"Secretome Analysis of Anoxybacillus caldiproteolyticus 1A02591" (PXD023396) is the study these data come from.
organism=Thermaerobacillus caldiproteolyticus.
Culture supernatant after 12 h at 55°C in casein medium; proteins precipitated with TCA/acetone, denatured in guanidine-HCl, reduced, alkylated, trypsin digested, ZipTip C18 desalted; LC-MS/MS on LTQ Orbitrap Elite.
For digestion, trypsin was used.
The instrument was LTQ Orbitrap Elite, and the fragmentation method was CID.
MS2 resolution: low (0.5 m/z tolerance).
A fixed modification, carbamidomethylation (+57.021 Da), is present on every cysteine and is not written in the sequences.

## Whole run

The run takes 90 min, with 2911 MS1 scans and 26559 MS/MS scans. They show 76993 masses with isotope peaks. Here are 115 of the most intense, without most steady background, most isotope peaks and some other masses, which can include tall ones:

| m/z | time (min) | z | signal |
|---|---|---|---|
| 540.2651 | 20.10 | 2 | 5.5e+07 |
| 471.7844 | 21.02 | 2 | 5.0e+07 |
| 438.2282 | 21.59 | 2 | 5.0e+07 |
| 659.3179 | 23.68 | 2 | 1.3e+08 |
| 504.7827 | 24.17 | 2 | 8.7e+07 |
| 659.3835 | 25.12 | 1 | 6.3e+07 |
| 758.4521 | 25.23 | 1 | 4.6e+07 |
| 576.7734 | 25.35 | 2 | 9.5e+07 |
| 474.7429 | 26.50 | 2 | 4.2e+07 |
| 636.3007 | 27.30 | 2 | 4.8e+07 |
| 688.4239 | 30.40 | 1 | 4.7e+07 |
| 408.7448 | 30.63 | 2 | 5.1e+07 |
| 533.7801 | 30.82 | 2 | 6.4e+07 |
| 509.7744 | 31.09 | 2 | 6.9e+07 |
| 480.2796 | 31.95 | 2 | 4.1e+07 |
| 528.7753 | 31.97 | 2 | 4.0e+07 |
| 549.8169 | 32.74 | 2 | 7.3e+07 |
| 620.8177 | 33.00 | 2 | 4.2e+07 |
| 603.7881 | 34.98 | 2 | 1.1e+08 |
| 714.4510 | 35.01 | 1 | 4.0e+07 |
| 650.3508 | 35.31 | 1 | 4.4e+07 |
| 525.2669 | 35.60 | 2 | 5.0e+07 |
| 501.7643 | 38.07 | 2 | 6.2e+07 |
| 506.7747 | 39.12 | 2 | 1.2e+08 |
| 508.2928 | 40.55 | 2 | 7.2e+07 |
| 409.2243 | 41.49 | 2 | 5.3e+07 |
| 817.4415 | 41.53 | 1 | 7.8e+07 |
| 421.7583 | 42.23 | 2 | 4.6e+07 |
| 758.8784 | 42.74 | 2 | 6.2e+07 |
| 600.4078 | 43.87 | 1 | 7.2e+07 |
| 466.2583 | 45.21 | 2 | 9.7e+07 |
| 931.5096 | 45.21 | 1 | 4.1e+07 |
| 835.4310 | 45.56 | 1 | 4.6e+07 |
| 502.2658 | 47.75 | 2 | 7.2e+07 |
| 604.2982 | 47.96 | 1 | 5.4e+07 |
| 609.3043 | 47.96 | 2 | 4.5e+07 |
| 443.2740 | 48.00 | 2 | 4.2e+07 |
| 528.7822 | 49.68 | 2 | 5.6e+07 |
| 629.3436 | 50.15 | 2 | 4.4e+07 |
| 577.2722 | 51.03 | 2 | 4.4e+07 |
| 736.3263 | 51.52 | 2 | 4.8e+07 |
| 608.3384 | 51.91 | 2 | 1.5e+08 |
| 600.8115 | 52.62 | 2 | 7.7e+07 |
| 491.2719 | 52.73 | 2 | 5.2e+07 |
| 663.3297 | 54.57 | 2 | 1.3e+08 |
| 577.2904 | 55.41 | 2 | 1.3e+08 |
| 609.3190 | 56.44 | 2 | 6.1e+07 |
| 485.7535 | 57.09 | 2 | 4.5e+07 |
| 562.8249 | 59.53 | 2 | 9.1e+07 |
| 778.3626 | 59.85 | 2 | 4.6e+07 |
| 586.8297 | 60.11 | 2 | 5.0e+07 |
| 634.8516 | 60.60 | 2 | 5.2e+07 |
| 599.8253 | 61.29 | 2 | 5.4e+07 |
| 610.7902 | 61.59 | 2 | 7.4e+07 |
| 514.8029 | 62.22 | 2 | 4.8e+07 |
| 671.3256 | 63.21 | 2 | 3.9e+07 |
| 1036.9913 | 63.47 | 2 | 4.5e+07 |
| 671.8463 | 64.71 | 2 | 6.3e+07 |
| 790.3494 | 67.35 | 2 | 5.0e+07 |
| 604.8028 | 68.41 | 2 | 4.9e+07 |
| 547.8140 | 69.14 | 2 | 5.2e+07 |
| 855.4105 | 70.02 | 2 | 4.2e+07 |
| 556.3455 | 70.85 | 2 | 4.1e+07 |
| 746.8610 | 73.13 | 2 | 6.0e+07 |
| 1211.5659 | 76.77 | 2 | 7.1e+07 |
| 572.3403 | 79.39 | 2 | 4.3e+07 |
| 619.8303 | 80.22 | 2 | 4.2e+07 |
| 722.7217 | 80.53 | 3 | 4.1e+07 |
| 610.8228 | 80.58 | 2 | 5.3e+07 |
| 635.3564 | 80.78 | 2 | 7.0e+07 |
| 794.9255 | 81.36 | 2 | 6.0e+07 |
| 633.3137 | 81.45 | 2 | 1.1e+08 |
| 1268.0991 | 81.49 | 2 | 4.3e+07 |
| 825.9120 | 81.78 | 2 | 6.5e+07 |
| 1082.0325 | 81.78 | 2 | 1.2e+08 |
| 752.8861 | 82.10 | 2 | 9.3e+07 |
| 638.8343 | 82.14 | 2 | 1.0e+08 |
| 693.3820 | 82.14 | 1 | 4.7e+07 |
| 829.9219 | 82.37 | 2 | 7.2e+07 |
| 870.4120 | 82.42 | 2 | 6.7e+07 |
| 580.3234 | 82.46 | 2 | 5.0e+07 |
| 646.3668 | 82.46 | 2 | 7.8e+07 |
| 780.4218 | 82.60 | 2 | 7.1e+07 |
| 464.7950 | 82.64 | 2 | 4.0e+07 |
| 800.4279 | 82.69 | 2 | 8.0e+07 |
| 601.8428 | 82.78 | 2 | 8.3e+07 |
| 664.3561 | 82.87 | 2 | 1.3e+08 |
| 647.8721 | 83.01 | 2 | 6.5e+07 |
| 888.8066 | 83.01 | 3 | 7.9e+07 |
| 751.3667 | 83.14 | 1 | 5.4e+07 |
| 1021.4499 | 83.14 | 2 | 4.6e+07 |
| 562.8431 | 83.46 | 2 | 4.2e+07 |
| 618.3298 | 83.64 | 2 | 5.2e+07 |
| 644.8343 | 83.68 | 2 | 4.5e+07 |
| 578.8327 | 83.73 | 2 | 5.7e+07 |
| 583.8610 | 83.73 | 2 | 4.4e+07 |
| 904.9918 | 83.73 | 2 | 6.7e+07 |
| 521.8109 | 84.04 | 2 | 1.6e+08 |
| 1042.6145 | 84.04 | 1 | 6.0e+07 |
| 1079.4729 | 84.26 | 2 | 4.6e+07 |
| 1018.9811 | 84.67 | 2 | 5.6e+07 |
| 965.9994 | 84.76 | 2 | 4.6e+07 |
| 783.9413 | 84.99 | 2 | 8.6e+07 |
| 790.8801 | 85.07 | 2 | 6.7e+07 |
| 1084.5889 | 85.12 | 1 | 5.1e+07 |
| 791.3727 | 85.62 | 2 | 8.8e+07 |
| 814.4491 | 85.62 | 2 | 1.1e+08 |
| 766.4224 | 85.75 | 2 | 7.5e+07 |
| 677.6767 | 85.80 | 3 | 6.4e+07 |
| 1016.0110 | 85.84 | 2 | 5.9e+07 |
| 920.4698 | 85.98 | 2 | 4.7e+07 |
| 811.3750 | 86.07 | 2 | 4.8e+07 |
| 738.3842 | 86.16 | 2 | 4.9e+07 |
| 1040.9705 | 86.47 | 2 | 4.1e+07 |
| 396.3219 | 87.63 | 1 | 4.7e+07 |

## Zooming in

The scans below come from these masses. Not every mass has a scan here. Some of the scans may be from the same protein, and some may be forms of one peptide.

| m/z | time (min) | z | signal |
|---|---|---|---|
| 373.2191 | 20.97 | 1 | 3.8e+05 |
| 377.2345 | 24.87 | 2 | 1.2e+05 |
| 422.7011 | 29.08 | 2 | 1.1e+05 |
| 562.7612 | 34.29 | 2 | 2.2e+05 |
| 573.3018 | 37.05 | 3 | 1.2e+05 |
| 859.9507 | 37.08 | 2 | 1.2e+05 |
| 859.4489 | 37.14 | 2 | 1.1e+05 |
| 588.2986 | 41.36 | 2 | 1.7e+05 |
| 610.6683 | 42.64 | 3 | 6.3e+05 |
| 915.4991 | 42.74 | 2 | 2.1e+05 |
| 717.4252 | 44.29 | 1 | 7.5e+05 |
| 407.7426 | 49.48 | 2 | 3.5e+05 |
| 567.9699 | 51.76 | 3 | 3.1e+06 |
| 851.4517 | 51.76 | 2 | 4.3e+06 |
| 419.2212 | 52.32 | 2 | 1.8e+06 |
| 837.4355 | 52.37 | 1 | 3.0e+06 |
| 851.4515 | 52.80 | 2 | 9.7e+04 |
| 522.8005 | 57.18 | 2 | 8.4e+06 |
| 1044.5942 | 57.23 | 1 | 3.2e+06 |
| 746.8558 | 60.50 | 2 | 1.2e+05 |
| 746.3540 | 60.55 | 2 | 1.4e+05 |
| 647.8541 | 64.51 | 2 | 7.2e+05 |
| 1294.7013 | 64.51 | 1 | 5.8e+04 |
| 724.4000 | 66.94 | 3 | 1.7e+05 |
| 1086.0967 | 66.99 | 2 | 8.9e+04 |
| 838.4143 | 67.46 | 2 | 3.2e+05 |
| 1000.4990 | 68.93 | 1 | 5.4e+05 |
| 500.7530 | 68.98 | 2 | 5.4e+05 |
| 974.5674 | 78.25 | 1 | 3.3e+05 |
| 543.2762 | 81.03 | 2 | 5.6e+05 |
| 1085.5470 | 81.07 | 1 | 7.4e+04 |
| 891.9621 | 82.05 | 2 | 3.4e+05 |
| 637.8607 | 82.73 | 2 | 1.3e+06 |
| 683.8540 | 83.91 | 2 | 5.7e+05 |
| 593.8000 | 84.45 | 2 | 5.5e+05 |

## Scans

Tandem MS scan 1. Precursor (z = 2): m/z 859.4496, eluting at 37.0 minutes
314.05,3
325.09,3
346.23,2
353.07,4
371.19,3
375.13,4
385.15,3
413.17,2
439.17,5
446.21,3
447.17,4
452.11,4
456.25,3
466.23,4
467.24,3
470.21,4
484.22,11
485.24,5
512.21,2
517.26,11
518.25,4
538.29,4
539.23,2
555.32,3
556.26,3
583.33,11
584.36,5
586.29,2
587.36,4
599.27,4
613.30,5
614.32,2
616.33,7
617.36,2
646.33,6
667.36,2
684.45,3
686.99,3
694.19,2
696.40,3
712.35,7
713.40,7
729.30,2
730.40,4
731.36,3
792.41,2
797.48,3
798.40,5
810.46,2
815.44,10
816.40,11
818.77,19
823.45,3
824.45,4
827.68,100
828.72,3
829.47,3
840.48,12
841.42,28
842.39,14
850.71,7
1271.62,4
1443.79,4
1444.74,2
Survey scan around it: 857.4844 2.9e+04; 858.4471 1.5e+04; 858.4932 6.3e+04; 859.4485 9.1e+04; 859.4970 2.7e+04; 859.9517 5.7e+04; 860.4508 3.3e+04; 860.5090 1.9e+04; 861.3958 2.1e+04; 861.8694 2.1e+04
Fragment annotation: a3 (325.09) | y3 (346.23) | b3 (353.07) | y4 (447.17) | b4 (466.23) | b6 (696.40) | b7-H2O (792.41) | b7 (810.46) | b11 (1271.62) | b13 (1443.79) | b13 isotope (1444.74)
Call: RPVITENSM[+15.9949]NLTAQK
Confidence: 90%
Protein: Large ribosomal subunit protein uL23 (rplW, A0A7W0C115, Thermaerobacillus caldiproteolyticus)

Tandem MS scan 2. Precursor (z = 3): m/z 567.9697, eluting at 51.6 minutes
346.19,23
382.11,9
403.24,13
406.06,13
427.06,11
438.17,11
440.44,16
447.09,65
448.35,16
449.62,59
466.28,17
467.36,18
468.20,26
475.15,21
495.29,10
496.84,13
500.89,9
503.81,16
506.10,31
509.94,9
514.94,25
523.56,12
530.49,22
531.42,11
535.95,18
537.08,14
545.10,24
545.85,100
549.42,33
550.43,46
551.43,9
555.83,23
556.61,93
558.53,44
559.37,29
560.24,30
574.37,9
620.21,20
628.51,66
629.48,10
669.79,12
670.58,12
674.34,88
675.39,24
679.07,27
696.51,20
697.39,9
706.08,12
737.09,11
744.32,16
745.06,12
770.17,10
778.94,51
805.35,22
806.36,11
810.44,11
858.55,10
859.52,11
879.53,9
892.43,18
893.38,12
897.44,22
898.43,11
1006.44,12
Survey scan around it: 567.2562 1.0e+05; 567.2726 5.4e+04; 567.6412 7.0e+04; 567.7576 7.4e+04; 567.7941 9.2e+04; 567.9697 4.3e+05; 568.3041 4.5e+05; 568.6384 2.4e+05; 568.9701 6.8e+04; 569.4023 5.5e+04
Against scan 1, this peptide measures about 16.00 Da lighter. Recurring here: that scan's b4, b7 and y3.
Fragment annotation: y3 (346.19) | y7 2+ (403.24) | y4 or y8 2+ (447.09) | b8 2+ (449.62) | b4 (466.28) | y9 2+ (503.81) | b9 2+ (514.94) | y5 (560.24) | b11 2+ (628.51) | y6 (674.34) | b12 2+ (679.07) | y7 (805.35) | y7 isotope (806.36) | b7 (810.44) | y8 (892.43) | y8 isotope (893.38) | b8 (897.44) | b8 isotope (898.43) | y9 (1006.44)
Call: RPVITENSMNLTAQK
Confidence: 99%
Protein: Large ribosomal subunit protein uL23 (rplW, A0A7W0C115, Thermaerobacillus caldiproteolyticus)

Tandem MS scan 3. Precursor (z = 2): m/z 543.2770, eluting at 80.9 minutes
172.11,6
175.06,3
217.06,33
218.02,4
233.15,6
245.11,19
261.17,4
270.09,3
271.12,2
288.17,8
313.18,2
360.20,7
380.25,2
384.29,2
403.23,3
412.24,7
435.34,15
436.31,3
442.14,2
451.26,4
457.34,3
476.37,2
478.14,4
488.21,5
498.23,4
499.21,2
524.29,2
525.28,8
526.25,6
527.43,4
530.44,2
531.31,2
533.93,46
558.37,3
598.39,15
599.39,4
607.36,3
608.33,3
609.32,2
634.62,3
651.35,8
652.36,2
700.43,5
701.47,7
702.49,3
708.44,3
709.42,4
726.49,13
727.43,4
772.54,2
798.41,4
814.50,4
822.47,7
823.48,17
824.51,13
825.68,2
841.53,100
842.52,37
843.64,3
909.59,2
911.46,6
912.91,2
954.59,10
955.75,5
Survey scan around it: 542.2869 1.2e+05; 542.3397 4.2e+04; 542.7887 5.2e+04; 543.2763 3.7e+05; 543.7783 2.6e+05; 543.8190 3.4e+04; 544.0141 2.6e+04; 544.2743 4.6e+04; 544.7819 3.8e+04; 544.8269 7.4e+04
Fragment annotation: a2 (217.06) | b2 (245.11) | y2 (288.17) | b3 (360.20) | y3 (435.34) | y3 isotope (436.31) | b4 (488.21) | p-H2O 2+ (533.93) | y4 (598.39) | y4 isotope (599.39) | b5 (651.35) | b5 isotope (652.36) | y5-H2O (708.44) | y5-NH3 (709.42) | y5 (726.49) | y5 isotope (727.43) | b6 (798.41) | y6-H2O (823.48) | y6 (841.53) | y6 isotope (842.52) | b7 (911.46) | y7 (954.59) | y7 isotope (955.75)
Call: MIDQYFIR
Confidence: 99%
Protein: nicotinate phosphoribosyltransferase (HNR31_000597, A0A7V9Z4G4, Thermaerobacillus caldiproteolyticus)

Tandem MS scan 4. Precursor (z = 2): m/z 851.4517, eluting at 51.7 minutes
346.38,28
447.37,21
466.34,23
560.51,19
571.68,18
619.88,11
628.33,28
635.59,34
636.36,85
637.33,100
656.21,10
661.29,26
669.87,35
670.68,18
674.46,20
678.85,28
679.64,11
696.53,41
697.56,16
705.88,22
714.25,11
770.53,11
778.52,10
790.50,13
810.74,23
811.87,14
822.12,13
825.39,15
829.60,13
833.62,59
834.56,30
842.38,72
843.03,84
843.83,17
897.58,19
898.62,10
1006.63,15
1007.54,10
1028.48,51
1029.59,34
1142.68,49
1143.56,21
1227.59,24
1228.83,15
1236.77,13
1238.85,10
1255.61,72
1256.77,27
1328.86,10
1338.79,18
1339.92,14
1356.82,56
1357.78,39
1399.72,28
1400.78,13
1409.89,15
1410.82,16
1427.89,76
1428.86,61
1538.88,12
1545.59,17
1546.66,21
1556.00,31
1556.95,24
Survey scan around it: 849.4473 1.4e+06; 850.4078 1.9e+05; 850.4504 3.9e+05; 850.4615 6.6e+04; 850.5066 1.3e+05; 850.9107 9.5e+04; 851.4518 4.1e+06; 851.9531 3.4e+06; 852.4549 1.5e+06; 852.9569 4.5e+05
Same neutral mass as scan 2, at another charge and at about the same time. Recurring here: that scan's b4, b7, b8, y3, y5, y6 and y9.
Fragment annotation: y3 (346.38) | y4 (447.37) | b4 (466.34) | y5 (560.51) | y6 (674.46) | b6 (696.53) | b6 isotope (697.56) | b14 2+ (778.52) | b7 (810.74) | b7 isotope (811.87) | p-H2O 2+ (842.38) | b8 (897.58) | b8 isotope (898.62) | y9 (1006.63) | y9 isotope (1007.54) | b9 (1028.48) | b9 isotope (1029.59) | b10 (1142.68) | b10 isotope (1143.56) | y11 (1236.77) | b11-NH3 (1238.85) | b11 (1255.61) | b11 isotope (1256.77) | a12 (1328.86) | b12-H2O (1338.79) | b12-H2O isotope (1339.92) | b12 (1356.82) | b12 isotope (1357.78) | b13-H2O (1409.89) | b13-NH3 (1410.82) | b13 (1427.89) | b13 isotope (1428.86) | b14-NH3 (1538.88) | b14 (1556.00) | b14 isotope (1556.95)
Call: RPVITENSMNLTAQK
Confidence: 99%
Protein: Large ribosomal subunit protein uL23 (rplW, A0A7W0C115, Thermaerobacillus caldiproteolyticus)

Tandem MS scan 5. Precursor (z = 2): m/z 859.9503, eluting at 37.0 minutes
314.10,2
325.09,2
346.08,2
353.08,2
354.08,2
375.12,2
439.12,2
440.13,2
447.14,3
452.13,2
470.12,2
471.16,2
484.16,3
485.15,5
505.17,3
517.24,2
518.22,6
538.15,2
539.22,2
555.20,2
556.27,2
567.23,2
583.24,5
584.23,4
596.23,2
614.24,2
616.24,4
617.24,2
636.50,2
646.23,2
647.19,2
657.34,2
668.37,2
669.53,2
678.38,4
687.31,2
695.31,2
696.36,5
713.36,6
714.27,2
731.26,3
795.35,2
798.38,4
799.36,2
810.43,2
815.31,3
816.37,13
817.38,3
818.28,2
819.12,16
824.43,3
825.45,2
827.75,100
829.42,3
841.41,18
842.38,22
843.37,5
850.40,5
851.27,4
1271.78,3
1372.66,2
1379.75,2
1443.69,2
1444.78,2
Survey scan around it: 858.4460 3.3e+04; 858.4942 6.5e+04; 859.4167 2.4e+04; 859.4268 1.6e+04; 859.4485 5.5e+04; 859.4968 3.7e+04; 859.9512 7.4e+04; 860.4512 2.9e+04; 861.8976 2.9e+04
Fragment annotation: y4 (447.14) | a6 (668.37) | b6-H2O (678.38) | b6 (696.36) | b7 (810.43) | p-H2O 2+ (850.40) | b11 (1271.78) | b12 (1372.66) | b13 (1443.69) | b13 isotope (1444.78)
Call: RPVITENSM[+15.9949]NLTAQK picked at isotope +1
Confidence: 75%
Protein: Large ribosomal subunit protein uL23 (rplW, A0A7W0C115, Thermaerobacillus caldiproteolyticus), if the peptide is right

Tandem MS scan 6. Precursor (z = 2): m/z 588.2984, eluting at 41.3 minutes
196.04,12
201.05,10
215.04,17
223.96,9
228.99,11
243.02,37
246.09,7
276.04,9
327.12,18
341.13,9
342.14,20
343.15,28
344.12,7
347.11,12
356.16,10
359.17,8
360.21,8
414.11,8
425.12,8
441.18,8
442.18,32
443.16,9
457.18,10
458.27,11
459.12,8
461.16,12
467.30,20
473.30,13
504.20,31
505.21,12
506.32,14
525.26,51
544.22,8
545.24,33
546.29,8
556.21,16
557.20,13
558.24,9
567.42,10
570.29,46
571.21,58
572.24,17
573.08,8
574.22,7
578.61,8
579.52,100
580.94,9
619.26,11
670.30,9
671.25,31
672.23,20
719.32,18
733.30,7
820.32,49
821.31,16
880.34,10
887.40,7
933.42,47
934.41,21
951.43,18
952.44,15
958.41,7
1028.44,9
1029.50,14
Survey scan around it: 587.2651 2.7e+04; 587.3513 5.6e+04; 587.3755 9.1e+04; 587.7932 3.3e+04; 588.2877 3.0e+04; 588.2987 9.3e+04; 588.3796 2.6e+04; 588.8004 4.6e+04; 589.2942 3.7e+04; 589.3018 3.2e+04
Fragment annotation: a2 (215.04) | b2 (243.02) | y2 (276.04) | y3 (347.11) | b3 (356.16) | y6 2+ (360.21) | b4 (457.18) | y4 (461.16) | y8 2+ (467.30) | p-H2O 2+ (579.52) | y6 (719.32) | y7 (820.32) | y7 isotope (821.31) | y8 (933.42) | y8 isotope (934.41)
Call: LEITEENATR
Confidence: 85%
Protein: 3-oxoacyl-[acyl-carrier-protein] synthase 2 (HNR31_001691, A0A7V9Z6P8, Thermaerobacillus caldiproteolyticus)

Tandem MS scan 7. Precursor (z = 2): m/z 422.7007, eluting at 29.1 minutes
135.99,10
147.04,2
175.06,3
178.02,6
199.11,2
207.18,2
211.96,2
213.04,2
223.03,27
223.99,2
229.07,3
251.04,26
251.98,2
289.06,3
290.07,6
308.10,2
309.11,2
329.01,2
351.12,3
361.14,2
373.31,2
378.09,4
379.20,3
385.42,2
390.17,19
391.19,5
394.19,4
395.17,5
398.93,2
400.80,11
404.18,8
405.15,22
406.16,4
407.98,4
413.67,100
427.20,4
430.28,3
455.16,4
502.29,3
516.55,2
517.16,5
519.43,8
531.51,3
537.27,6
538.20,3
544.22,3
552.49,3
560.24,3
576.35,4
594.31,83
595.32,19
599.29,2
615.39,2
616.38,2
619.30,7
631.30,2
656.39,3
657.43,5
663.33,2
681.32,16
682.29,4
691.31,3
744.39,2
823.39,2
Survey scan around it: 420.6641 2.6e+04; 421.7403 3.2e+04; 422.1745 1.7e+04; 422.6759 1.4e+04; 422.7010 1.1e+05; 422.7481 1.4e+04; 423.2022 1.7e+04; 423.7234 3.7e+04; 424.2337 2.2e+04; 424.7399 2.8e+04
Fragment annotation: y1 (175.06) | a2 (223.03) | b2 (251.04) | y2 (289.06) | b3-H2O (290.07) | b3 (308.10) | y3 (390.17) | y3 isotope (391.19) | p-H2O 2+ (413.67) | a4 (427.20) | b4 (455.16) | y4 (537.27) | y5-H2O (576.35) | y5 (594.31) | y5 isotope (595.32) | y6-H2O (663.33) | y6 (681.32) | y6 isotope (682.29)
Call: YSGFTNR
Confidence: 99%
Protein: Large ribosomal subunit protein uL23 (rplW, A0A7W0C115, Thermaerobacillus caldiproteolyticus)

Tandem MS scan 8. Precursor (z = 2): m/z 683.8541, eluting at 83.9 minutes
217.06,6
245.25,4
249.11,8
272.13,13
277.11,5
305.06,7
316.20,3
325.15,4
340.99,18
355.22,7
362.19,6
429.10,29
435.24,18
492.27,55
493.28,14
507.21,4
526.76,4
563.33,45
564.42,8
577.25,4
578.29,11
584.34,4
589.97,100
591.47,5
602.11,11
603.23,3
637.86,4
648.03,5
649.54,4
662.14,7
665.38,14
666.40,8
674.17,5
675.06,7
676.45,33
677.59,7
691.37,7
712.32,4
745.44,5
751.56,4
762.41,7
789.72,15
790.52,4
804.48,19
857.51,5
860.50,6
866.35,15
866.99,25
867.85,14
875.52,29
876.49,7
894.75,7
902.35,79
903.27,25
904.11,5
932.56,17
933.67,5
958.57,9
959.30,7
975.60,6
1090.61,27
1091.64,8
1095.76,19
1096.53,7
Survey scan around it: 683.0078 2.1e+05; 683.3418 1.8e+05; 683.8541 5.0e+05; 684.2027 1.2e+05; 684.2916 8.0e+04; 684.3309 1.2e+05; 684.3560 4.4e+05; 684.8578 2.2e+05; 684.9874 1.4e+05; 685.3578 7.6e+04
Fragment annotation: a2 (249.11) | y2 (272.13) | b2 (277.11) | y3 (435.24) | y4 (492.27) | y4 isotope (493.28) | b4 (507.21) | y5 (563.33) | y5 isotope (564.42) | b5 (578.29) | p-H2O 2+ (675.06) | y6 (676.45) | y6 isotope (677.59) | b6 (691.37) | b7 (804.48) | b8-H2O (857.51) | y8 (860.50) | b8 (875.52) | b8 isotope (876.49) | b9 (932.56) | b9 isotope (933.67) | y9-NH3 (958.57) | y9 (975.60) | y10 (1090.61) | y10 isotope (1091.64)
Call: YIDDALLAGYPR
Confidence: 99%
Protein: Endonuclease MutS2 (mutS2, A0A7V9Z484, Thermaerobacillus caldiproteolyticus)

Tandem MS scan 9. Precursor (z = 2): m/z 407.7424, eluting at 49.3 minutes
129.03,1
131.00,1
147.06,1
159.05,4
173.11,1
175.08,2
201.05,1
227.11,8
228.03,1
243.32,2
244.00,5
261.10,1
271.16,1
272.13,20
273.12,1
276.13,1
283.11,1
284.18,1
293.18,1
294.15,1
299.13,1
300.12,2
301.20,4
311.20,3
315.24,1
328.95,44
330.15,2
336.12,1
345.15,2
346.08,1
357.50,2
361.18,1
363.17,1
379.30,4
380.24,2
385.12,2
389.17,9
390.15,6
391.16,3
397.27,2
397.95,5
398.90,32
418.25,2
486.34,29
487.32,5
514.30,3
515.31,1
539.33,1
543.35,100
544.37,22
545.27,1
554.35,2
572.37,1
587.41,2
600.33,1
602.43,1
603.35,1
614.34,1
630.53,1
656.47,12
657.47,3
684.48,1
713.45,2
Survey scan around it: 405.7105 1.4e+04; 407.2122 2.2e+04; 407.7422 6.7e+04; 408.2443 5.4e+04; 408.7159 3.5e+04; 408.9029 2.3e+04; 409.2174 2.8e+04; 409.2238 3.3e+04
Fragment annotation: b2 (159.05) | y1 (175.08) | b3 (272.13) | a4 (301.20) | b4-H2O (311.20) | y6 2+ or b4 (328.95) | y3 (389.17) | p-H2O 2+ (398.90) | y4 (486.34) | y4 isotope (487.32) | y5 (543.35) | y5 isotope (544.37) | y6 (656.47) | y6 isotope (657.47) | y7 (713.45)
Call: TGIGPLTR
Confidence: 99%
Protein: 3-oxoacyl-[acyl-carrier-protein] synthase 2 (HNR31_001691, A0A7V9Z6P8, Thermaerobacillus caldiproteolyticus)

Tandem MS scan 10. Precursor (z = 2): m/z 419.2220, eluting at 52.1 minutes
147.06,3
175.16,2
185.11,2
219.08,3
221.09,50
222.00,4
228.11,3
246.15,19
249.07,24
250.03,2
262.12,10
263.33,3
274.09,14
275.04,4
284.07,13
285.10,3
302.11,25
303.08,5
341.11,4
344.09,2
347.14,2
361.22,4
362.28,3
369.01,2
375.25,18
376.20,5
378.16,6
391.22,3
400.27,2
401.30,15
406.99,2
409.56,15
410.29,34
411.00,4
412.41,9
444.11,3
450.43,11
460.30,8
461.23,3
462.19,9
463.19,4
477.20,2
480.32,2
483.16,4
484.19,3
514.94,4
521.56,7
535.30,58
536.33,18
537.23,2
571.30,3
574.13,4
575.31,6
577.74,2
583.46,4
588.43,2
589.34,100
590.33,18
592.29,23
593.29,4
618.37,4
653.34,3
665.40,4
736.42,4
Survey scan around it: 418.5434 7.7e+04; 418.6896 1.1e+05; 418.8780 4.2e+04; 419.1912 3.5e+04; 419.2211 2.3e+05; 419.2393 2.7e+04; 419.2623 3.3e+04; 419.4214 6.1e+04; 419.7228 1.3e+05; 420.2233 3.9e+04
Fragment annotation: y1 (147.06) | a2 (221.09) | y2 (246.15) | b2 (249.07) | y3 (361.22) | b3 (378.16) | p-H2O 2+ (410.29) | y4 (460.30) | y4 isotope (461.23) | b4 (477.20) | y5-H2O (571.30) | y5 (589.34) | y5 isotope (590.33) | b5 (592.29) | b5 isotope (593.29) | y6 (736.42)
Call: TFEVDVK
Confidence: 99%
Protein: Large ribosomal subunit protein uL23 (rplW, A0A7W0C115, Thermaerobacillus caldiproteolyticus)

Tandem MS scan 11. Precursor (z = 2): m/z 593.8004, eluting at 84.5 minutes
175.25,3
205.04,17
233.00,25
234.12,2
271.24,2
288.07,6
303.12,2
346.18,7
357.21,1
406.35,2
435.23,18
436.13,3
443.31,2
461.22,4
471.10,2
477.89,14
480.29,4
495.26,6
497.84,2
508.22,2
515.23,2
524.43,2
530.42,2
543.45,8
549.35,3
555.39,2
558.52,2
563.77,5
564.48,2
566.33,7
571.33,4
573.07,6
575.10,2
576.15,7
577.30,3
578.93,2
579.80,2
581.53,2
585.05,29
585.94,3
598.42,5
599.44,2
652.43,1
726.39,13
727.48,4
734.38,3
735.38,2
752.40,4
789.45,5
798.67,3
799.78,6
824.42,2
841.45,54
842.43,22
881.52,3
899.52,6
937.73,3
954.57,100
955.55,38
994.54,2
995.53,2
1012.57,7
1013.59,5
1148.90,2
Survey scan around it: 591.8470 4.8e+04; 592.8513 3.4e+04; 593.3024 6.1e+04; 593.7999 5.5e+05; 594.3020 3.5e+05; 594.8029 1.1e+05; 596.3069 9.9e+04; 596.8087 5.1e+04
Relative to scan 3, this peptide measures about 101.05 Da heavier. Recurring here: scan 3's y2, y3, y4, y5, y6 and y7. Shifted by that mass: that scan's b2 to 346.18 (b3 here), b3 to 461.22 (b4 here), b5 to 752.40 (b6 here), b6 to 899.52 (b7 here), b7 to 1012.57 (b8 here).
Fragment annotation: y1 (175.25) | a2 (205.04) | b2 (233.00) | y2 (288.07) | b3 (346.18) | y3 (435.23) | y3 isotope (436.13) | b4-H2O (443.31) | b4 (461.22) | y7 2+ (477.89) | y8 2+ (543.45) | b5-H2O (571.33) | p-H2O 2+ (585.05) | y4 (598.42) | y4 isotope (599.44) | y5 (726.39) | y5 isotope (727.48) | b6-H2O (734.38) | b6 (752.40) | y6 (841.45) | y6 isotope (842.43) | b7-H2O (881.52) | b7 (899.52) | y7 (954.57) | y7 isotope (955.55) | b8-H2O (994.54) | b8-NH3 (995.53) | b8 (1012.57) | b8 isotope (1013.59)
Call: TMIDQYFIR
Confidence: 99%
Protein: nicotinate phosphoribosyltransferase (HNR31_000597, A0A7V9Z4G4, Thermaerobacillus caldiproteolyticus)

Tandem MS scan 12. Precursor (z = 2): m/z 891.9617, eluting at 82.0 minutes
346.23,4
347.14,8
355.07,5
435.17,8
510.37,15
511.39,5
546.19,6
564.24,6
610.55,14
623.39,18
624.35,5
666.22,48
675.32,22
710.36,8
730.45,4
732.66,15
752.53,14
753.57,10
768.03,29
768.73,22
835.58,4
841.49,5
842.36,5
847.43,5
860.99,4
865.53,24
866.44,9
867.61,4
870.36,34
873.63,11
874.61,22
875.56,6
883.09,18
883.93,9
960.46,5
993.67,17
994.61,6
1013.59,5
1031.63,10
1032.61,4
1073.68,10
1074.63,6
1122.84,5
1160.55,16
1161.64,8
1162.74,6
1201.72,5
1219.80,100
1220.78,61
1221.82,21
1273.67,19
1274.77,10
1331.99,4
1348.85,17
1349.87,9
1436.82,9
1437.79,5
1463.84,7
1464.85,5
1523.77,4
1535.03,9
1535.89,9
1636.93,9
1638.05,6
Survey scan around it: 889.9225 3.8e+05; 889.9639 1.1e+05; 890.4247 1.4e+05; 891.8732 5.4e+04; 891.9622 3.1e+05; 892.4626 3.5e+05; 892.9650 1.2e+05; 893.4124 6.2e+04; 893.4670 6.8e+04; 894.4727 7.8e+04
Fragment annotation: b4 (435.17) | y4 (510.37) | y4 isotope (511.39) | b5-H2O (546.19) | b5 (564.24) | y10 2+ (610.55) | y5 (623.39) | y5 isotope (624.35) | y11-H2O 2+ (666.22) | y12 2+ (732.66) | y6 (752.53) | y13 2+ (768.03) | y14 2+ (841.49) | y7 (865.53) | y7 isotope (866.44) | p-H2O 2+ (883.09) | y8 (993.67) | y8 isotope (994.61) | b9-H2O (1013.59) | b9 (1031.63) | b9 isotope (1032.61) | y9 (1122.84) | b10 (1160.55) | b10 isotope (1161.64) | y10-H2O (1201.72) | y10 (1219.80) | y10 isotope (1220.78) | b11 (1273.67) | b11 isotope (1274.77) | y11 (1348.85) | y11 isotope (1349.87) | b12 (1436.82) | b12 isotope (1437.79) | y12 (1463.84) | y12 isotope (1464.85) | b13 (1523.77) | y13 (1535.03) | y13 isotope (1535.89) | b14 (1636.93) | b14 isotope (1638.05)
Call: TFADEPEKLEIYSLK
Confidence: 99%
Protein: nicotinate phosphoribosyltransferase (HNR31_000597, A0A7V9Z4G4, Thermaerobacillus caldiproteolyticus)

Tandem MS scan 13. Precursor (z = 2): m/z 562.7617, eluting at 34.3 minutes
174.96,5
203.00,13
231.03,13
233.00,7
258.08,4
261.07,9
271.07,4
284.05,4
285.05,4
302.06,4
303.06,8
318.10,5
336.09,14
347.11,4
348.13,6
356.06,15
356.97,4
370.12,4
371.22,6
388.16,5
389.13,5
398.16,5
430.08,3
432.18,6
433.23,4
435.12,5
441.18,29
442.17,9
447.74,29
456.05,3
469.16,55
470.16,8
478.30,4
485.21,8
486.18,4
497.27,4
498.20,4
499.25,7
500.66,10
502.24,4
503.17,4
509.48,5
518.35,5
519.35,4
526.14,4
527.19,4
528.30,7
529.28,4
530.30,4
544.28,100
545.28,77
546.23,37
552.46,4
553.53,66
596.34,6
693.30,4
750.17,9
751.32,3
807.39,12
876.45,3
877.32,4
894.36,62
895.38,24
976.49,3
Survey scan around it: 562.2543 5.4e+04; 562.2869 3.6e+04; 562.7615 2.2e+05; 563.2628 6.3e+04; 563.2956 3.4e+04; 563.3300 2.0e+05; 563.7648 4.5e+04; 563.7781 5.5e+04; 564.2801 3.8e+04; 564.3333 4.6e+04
Fragment annotation: y1 (174.96) | a2 (203.00) | b2 (231.03) | y2 (303.06) | b3 (318.10) | y8 2+ (447.74) | y9 2+ (497.27) | y4 (546.23) | p-H2O 2+ (553.53) | y6 (750.17) | y6 isotope (751.32) | y7 (807.39) | y8-NH3 (877.32) | y8 (894.36) | y8 isotope (895.38) | y9-NH3 (976.49)
Call: MVSGGFNEQR
Confidence: 99%
Protein: nicotinate phosphoribosyltransferase (HNR31_000597, A0A7V9Z4G4, Thermaerobacillus caldiproteolyticus)

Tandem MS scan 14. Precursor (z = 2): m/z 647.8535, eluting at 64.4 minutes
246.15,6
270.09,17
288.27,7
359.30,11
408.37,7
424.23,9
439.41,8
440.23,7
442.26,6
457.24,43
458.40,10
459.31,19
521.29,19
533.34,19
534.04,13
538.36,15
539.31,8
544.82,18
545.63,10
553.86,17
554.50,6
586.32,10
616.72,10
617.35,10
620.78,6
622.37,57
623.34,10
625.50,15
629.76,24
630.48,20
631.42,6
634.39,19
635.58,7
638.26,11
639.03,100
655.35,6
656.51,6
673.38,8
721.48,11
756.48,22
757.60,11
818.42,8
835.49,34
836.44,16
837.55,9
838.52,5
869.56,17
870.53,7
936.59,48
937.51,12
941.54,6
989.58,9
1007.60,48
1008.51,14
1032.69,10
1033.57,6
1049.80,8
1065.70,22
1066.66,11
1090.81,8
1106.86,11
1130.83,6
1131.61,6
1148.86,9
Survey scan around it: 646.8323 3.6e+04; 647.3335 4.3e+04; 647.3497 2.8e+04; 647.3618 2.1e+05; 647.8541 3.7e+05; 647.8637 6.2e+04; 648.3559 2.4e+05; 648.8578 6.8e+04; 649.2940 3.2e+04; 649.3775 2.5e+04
Fragment annotation: y2 (246.15) | b3-H2O (270.09) | b3 (288.27) | b4 (359.30) | y4 (459.31) | y10 2+ (553.86) | y5 (622.37) | y5 isotope (623.34) | p-H2O 2+ (639.03) | b7-H2O (655.35) | b7 (673.38) | y6 (721.48) | b8-H2O or y7-NH3 (818.42) | y7 (835.49) | y8 (936.59) | y8 isotope (937.51) | y9-H2O (989.58) | y9 (1007.60) | y9 isotope (1008.51)
Call: TSVATNVYNVVK
Confidence: 99%
Protein: nicotinate phosphoribosyltransferase (HNR31_000597, A0A7V9Z4G4, Thermaerobacillus caldiproteolyticus)

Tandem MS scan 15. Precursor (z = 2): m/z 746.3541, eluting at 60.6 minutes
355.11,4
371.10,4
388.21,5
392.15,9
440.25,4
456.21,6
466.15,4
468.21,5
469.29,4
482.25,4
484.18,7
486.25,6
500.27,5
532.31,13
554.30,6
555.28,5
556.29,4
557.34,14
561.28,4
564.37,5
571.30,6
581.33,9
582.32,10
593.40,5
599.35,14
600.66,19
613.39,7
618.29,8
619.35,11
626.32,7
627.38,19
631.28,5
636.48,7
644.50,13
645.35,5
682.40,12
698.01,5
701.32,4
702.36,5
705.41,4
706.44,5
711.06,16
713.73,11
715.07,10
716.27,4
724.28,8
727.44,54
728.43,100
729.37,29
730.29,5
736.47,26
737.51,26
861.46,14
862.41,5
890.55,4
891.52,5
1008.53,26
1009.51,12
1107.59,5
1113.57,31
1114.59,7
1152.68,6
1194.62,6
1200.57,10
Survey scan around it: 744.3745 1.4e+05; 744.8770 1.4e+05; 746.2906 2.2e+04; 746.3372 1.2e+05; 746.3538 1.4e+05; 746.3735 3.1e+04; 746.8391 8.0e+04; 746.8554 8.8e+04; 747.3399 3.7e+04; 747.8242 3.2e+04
Fragment annotation: y3 (392.15) | a5 (456.21) | b5-H2O (466.15) | b5 (484.18) | b6-H2O (613.39) | y5 (619.35) | b6 (631.28) | y12 2+ (711.06) | b7-H2O (727.44) | b7-NH3 (728.43) | b7-NH3 isotope (729.37) | y7 (861.46) | y7 isotope (862.41) | y8 (1008.53) | y8 isotope (1009.51) | y9 (1107.59) | y10 (1194.62)
Call: APESVFNQNICGR
Confidence: 99%
Protein: S1 motif domain-containing protein (HNR31_001659, A0A7V9Z6M9, Thermaerobacillus caldiproteolyticus)

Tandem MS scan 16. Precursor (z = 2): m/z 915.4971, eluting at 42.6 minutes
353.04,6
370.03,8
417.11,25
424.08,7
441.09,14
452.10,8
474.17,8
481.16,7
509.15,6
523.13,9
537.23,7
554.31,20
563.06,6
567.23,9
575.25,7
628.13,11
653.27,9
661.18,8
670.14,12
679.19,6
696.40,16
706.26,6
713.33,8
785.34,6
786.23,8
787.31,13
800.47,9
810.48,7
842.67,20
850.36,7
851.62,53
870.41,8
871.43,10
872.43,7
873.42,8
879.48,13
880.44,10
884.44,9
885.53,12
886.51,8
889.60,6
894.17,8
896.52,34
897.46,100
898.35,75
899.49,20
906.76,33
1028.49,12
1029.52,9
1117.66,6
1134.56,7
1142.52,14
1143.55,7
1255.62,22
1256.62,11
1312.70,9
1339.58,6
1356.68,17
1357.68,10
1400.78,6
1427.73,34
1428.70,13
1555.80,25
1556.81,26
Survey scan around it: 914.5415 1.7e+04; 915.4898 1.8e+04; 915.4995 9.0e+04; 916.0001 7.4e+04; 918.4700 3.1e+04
Against scan 4, the neutral mass is about 128.09 Da heavier. Shared peaks include that scan's b7, b8, b9, b10, b11, b12, b13 and b14. Shifted by that mass, divided by the ion's charge: that scan's b14 2+ to 842.67 (b15 2+ here), y3 to 474.17 (y4 here), y4 to 575.25 (y5 here), y9 to 1134.56 (y10 here).
Fragment annotation: y4 (474.17) | b5 (567.23) | y5 (575.25) | b6 (696.40) | y7-NH3 (785.34) | b7 (810.48) | b15 2+ (842.67) | b8-H2O (879.48) | b8 (897.46) | p-H2O 2+ (906.76) | b9 (1028.49) | b9 isotope (1029.52) | y10-NH3 (1117.66) | y10 (1134.56) | b10 (1142.52) | b10 isotope (1143.55) | b11 (1255.62) | b11 isotope (1256.62) | b12-NH3 (1339.58) | b12 (1356.68) | b12 isotope (1357.68) | b13 (1427.73) | b13 isotope (1428.70) | b14 (1555.80) | b14 isotope (1556.81)
Call: RPVITENSMNLTAQKK
Confidence: 99%
Protein: Large ribosomal subunit protein uL23 (rplW, A0A7W0C115, Thermaerobacillus caldiproteolyticus)

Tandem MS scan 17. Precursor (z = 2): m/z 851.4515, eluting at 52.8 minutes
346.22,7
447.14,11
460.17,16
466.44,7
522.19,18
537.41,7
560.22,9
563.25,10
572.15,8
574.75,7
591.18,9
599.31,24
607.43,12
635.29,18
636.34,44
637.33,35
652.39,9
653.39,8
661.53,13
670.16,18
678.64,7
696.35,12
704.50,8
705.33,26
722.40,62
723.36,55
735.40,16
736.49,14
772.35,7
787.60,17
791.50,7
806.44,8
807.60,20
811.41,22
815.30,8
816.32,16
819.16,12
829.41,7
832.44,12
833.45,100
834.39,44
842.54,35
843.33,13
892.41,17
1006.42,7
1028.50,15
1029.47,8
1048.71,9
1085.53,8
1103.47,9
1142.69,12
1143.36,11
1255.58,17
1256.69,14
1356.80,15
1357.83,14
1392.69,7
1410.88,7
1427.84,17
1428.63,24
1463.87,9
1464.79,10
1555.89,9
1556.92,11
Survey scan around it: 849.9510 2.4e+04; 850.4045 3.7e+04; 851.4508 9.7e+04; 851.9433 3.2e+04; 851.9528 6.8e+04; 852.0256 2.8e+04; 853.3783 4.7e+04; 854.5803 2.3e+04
The same precursor as scan 4. The peaks in common include scan 4's b11, b12, b13, b14, y3, y4, y5 and y9.
Fragment annotation: y3 (346.22) | y4 (447.14) | b4 (466.44) | y5 (560.22) | b6 (696.35) | p-H2O 2+ (842.54) | y8 (892.41) | y9 (1006.42) | b9 (1028.50) | b9 isotope (1029.47) | b10 (1142.69) | b11 (1255.58) | b11 isotope (1256.69) | b12 (1356.80) | b12 isotope (1357.83) | b13-NH3 (1410.88) | b13 (1427.84) | b14 (1555.89)
Call: RPVITENSMNLTAQK
Confidence: 99%
Protein: Large ribosomal subunit protein uL23 (rplW, A0A7W0C115, Thermaerobacillus caldiproteolyticus)

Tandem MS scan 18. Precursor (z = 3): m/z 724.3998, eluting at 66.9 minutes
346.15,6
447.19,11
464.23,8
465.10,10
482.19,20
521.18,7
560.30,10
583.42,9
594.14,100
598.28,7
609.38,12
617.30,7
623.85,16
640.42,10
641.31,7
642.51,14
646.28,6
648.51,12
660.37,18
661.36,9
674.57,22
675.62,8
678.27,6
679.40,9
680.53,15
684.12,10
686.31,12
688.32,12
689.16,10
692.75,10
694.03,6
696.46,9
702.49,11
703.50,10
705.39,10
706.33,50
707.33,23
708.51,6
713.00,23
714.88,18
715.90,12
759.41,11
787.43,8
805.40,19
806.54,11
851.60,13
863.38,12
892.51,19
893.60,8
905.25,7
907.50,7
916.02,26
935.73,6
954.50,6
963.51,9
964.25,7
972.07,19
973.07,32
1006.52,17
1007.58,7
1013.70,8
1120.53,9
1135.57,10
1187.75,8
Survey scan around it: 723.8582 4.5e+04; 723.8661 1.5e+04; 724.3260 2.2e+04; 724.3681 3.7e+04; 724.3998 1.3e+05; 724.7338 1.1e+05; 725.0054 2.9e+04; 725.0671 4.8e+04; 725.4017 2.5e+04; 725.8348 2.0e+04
Compared with scan 4, the neutral mass is about 469.29 Da heavier. The peaks in common include that scan's y3, y4, y5, y6 and y9. Moved by the same mass: that scan's b4 to 935.73 (b8 here).
Fragment annotation: y3 (346.15) | y4 (447.19) | y5 (560.30) | b10 2+ (583.42) | b5-NH3 or b16 3+ (609.38) | b11 2+ (640.42) | y6 (674.57) | b12 2+ (684.12) | y18 3+ (686.31) | b6-H2O (705.39) | b6-NH3 (706.33) | b6-NH3 isotope (707.33) | y7-H2O (787.43) | y7 (805.40) | y15 2+ (851.60) | b15 2+ (863.38) | y8 (892.51) | y8 isotope (893.60) | b8 (935.73) | y17 2+ (972.07) | y9 (1006.52) | y9 isotope (1007.58) | y10 (1135.57)
Call: DIIKRPVITENSMNLTAQK
Confidence: 99%
Protein: Large ribosomal subunit protein uL23 (rplW, A0A7W0C115, Thermaerobacillus caldiproteolyticus)

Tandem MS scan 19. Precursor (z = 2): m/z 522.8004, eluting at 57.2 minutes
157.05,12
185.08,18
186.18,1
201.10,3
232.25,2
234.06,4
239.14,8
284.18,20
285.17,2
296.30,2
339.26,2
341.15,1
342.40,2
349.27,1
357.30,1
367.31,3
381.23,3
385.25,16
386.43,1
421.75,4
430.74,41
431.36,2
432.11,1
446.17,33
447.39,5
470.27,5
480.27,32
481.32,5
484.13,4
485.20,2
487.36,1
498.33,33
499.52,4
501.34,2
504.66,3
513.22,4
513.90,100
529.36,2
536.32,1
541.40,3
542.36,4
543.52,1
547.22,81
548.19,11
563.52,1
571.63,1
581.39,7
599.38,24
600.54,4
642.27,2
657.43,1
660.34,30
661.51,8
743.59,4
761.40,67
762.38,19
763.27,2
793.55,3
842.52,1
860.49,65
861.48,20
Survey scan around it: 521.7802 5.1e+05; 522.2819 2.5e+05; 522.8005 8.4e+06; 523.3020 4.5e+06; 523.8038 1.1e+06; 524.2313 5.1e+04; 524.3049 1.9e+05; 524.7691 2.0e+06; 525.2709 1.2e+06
Fragment annotation: a2 (157.05) | b2 (185.08) | y2 (234.06) | b3 (284.18) | b4-H2O (367.31) | y7 2+ (381.23) | b4 (385.25) | b4 isotope (386.43) | y8-H2O 2+ (421.75) | y8 2+ (430.74) | y4 (446.17) | a5 (470.27) | b5-H2O (480.27) | b5 (498.33) | b5 isotope (499.52) | p-H2O 2+ (513.90) | y5-H2O (529.36) | y5 (547.22) | y5 isotope (548.19) | b6-H2O (581.39) | b6 (599.38) | b6 isotope (600.54) | y6 (660.34) | y6 isotope (661.51) | y7 (761.40) | y7 isotope (762.38) | b8-H2O (793.55) | y8 (860.49) | y8 isotope (861.48)
Call: AIVTLTPDSK
Confidence: 99%
Protein: Large ribosomal subunit protein uL23 (rplW, A0A7W0C115, Thermaerobacillus caldiproteolyticus)

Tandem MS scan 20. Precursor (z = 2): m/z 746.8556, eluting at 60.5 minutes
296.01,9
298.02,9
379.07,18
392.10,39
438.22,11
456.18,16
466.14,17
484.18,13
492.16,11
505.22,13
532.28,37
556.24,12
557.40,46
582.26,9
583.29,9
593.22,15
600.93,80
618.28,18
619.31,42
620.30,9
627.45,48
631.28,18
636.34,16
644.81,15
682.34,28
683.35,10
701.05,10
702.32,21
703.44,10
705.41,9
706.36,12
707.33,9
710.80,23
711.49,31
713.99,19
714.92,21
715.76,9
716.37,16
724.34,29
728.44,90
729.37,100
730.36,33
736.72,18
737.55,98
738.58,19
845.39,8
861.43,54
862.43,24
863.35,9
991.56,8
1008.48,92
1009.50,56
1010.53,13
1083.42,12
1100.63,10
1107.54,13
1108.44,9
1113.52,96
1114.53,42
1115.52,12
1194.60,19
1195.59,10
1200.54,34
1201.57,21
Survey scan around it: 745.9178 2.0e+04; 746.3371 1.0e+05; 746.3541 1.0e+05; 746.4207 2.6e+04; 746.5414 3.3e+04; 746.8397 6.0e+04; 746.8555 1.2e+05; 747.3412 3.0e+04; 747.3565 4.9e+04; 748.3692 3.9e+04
Fragment annotation: b3 (298.02) | y3 (392.10) | a5 (456.18) | b5 (484.18) | y4 (505.22) | y5 (619.31) | y5 isotope (620.30) | b6 (631.28) | y12 2+ (710.80) | p-H2O 2+ (737.55) | a8 (845.39) | y7 (861.43) | y7 isotope (862.43) | y8 (1008.48) | y8 isotope (1009.50) | b10 (1100.63) | y9 (1107.54) | y9 isotope (1108.44) | y10 (1194.60) | y10 isotope (1195.59)
Call: APESVFNQNICGR picked at isotope +1
Confidence: 99%
Protein: S1 motif domain-containing protein (HNR31_001659, A0A7V9Z6M9, Thermaerobacillus caldiproteolyticus)

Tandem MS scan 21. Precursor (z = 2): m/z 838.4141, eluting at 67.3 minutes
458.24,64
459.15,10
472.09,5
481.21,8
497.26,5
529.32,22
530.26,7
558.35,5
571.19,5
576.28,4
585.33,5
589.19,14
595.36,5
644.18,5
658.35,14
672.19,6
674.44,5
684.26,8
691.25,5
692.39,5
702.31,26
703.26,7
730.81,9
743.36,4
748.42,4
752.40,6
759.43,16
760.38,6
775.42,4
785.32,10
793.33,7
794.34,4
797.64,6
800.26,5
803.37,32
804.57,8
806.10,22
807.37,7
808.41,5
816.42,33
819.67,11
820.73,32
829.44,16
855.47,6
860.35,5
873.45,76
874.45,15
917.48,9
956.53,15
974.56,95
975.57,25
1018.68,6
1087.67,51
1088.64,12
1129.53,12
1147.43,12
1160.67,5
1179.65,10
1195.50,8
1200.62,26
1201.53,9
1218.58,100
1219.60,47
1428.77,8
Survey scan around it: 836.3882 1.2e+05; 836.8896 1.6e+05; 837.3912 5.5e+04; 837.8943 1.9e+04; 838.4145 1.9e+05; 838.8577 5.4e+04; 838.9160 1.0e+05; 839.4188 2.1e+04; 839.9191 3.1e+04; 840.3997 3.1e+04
Fragment annotation: y4 (458.24) | y4 isotope (459.15) | y5 (529.32) | y5 isotope (530.26) | b6-H2O (571.19) | b6 (589.19) | y6 (658.35) | a7 (674.44) | b7-H2O (684.26) | b7 (702.31) | b7 isotope (703.26) | y15 2+ (752.40) | y7 (759.43) | y7 isotope (760.38) | a8 (775.42) | b8-H2O (785.32) | b8 (803.37) | b8 isotope (804.57) | y8 (816.42) | p-H2O 2+ (829.44) | y9-H2O (855.47) | b9 (860.35) | y9 (873.45) | y9 isotope (874.45) | b10 (917.48) | y10-H2O (956.53) | y10 (974.56) | y10 isotope (975.57) | y11 (1087.67) | y11 isotope (1088.64) | b12-H2O (1129.53) | b12 (1147.43) | y12-H2O (1200.62) | y12-H2O isotope (1201.53) | y12 (1218.58) | y12 isotope (1219.60) | b15 (1428.77)
Call: GDADVMITGGTEAPITK
Confidence: 99%
Protein: 3-oxoacyl-[acyl-carrier-protein] synthase 2 (HNR31_001691, A0A7V9Z6P8, Thermaerobacillus caldiproteolyticus)

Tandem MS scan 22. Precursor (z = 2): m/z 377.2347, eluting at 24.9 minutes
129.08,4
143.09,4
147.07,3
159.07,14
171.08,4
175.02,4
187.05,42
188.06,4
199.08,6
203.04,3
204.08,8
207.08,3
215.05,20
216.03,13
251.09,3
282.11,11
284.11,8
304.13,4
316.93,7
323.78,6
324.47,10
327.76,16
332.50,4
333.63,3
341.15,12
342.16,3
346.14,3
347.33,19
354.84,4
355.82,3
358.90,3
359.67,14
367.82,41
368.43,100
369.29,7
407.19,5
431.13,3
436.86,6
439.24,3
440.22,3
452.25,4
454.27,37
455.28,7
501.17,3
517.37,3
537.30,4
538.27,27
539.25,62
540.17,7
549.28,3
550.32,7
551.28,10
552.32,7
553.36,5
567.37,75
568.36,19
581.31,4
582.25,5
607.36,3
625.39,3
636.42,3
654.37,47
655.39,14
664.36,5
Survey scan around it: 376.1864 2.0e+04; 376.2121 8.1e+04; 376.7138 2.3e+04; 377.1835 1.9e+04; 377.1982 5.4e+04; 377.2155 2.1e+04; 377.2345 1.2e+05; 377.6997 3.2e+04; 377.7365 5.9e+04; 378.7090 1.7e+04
Fragment annotation: y1-H2O (129.08) | y1 (147.07) | a2 (159.07) | b2 (187.05) | y2 (204.08) | b3-H2O (282.11) | y5 2+ (284.11) | y6 2+ (327.76) | y3 (341.15) | p-H2O 2+ (368.43) | y4 (454.27) | y4 isotope (455.28) | y5 (567.37) | y5 isotope (568.36) | b6 (607.36) | y6-H2O (636.42) | y6 (654.37) | y6 isotope (655.39)
Call: VSIIHGK
Confidence: 99%
Protein: Endonuclease MutS2 (mutS2, A0A7V9Z484, Thermaerobacillus caldiproteolyticus)

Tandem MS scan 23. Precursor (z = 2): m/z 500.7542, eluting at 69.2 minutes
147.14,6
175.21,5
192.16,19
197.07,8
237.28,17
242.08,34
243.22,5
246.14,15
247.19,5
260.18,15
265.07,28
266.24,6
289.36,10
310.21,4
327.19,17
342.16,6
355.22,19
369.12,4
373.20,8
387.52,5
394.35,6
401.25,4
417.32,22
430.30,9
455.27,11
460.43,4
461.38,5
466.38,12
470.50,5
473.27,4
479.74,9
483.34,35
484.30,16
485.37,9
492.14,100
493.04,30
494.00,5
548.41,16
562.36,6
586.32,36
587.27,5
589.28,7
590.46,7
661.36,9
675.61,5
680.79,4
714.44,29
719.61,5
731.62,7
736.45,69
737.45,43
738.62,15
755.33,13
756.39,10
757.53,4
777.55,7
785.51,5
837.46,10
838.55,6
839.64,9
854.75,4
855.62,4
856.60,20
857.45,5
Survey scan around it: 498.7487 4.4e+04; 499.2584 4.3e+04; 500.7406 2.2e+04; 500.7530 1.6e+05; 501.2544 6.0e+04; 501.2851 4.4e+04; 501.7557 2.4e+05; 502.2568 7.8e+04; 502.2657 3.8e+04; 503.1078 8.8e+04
Relative to scan 10, this peptide measures about 163.06 Da heavier. Shared peaks include scan 10's y1, y2, y5 and y6. Moved by the same mass: that scan's b5 to 755.33 (b6 here).
Fragment annotation: y1 (147.14) | a2 (237.28) | y2 (246.14) | b2 (265.07) | p-H2O 2+ (492.14) | y5 (589.28) | y6 (736.45) | y6 isotope (737.45) | b6 (755.33) | y7 (837.46) | y7 isotope (838.55)
Call: YTFEVDVK
Confidence: 85%
Protein: Large ribosomal subunit protein uL23 (rplW, A0A7W0C115, Thermaerobacillus caldiproteolyticus)

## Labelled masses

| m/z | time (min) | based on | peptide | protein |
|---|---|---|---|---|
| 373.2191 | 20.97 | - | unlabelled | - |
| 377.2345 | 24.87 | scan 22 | VSIIHGK | mutS2 |
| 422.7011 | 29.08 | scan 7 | YSGFTNR | rplW |
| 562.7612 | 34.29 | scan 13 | MVSGGFNEQR | nicotinate phosphoribosyltransferase (A0A7V9Z4G4) |
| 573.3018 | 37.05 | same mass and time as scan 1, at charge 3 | RPVITENSM[+15.9949]NLTAQK | rplW |
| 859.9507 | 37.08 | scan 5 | RPVITENSM[+15.9949]NLTAQK picked at isotope +1 (uncertain) | rplW, if the peptide is right |
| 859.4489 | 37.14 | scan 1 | RPVITENSM[+15.9949]NLTAQK | rplW |
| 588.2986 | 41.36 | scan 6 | LEITEENATR | 3-oxoacyl-[acyl-carrier-protein] synthase 2 (A0A7V9Z6P8) |
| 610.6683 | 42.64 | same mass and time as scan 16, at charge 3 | RPVITENSMNLTAQKK | rplW |
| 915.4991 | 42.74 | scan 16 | RPVITENSMNLTAQKK | rplW |
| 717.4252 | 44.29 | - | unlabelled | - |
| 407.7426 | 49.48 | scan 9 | TGIGPLTR | 3-oxoacyl-[acyl-carrier-protein] synthase 2 (A0A7V9Z6P8) |
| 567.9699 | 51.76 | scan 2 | RPVITENSMNLTAQK | rplW |
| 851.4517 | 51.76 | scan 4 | RPVITENSMNLTAQK | rplW |
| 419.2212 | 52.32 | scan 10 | TFEVDVK | rplW |
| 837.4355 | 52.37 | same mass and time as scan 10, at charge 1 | TFEVDVK | rplW |
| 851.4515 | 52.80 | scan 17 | RPVITENSMNLTAQK | rplW |
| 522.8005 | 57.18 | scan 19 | AIVTLTPDSK | rplW |
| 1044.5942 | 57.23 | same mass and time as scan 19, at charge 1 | AIVTLTPDSK | rplW |
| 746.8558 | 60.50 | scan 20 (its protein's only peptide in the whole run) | APESVFNQNICGR picked at isotope +1 | S1 motif domain-containing protein (A0A7V9Z6M9) (rests on one peptide) |
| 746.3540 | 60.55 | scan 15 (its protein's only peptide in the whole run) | APESVFNQNICGR | S1 motif domain-containing protein (A0A7V9Z6M9) (rests on one peptide) |
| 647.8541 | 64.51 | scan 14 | TSVATNVYNVVK | nicotinate phosphoribosyltransferase (A0A7V9Z4G4) |
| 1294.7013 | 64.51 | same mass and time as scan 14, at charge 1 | TSVATNVYNVVK | nicotinate phosphoribosyltransferase (A0A7V9Z4G4) |
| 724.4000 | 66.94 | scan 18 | DIIKRPVITENSMNLTAQK | rplW |
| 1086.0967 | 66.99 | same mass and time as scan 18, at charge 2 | DIIKRPVITENSMNLTAQK | rplW |
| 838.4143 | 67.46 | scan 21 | GDADVMITGGTEAPITK | 3-oxoacyl-[acyl-carrier-protein] synthase 2 (A0A7V9Z6P8) |
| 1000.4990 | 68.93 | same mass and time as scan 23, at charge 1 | YTFEVDVK | rplW |
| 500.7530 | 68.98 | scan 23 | YTFEVDVK | rplW |
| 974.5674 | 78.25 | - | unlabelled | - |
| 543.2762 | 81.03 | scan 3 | MIDQYFIR | nicotinate phosphoribosyltransferase (A0A7V9Z4G4) |
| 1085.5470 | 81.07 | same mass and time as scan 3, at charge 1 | MIDQYFIR | nicotinate phosphoribosyltransferase (A0A7V9Z4G4) |
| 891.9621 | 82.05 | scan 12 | TFADEPEKLEIYSLK | nicotinate phosphoribosyltransferase (A0A7V9Z4G4) |
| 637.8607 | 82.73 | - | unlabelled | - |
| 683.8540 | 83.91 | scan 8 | YIDDALLAGYPR | mutS2 |
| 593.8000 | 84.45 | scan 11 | TMIDQYFIR | nicotinate phosphoribosyltransferase (A0A7V9Z4G4) |

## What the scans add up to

- Scans 1, 2, 4, 7, 10, 16, 17, 18, 19 and 23: 7 peptides of Large ribosomal subunit protein uL23 (rplW, A0A7W0C115, Thermaerobacillus caldiproteolyticus). These scans cover residues 6-33, 69-75 and 79-88 of its 95 residues. Scan 5 may belong here too.
- Scans 3, 11, 12, 13 and 14: 5 peptides of nicotinate phosphoribosyltransferase (HNR31_000597, A0A7V9Z4G4, Thermaerobacillus caldiproteolyticus). These scans cover residues 76-90, 126-137, 256-264 and 300-309 of its 365 residues.
- Scans 6, 9 and 21: 3 peptides of 3-oxoacyl-[acyl-carrier-protein] synthase 2 (HNR31_001691, A0A7V9Z6P8, Thermaerobacillus caldiproteolyticus). These scans cover residues 33-40, 91-100 and 181-197 of its 413 residues.
- Scans 8 and 22: 2 peptides of Endonuclease MutS2 (mutS2, A0A7V9Z484, Thermaerobacillus caldiproteolyticus). These scans cover residues 727-745 of its 785 residues.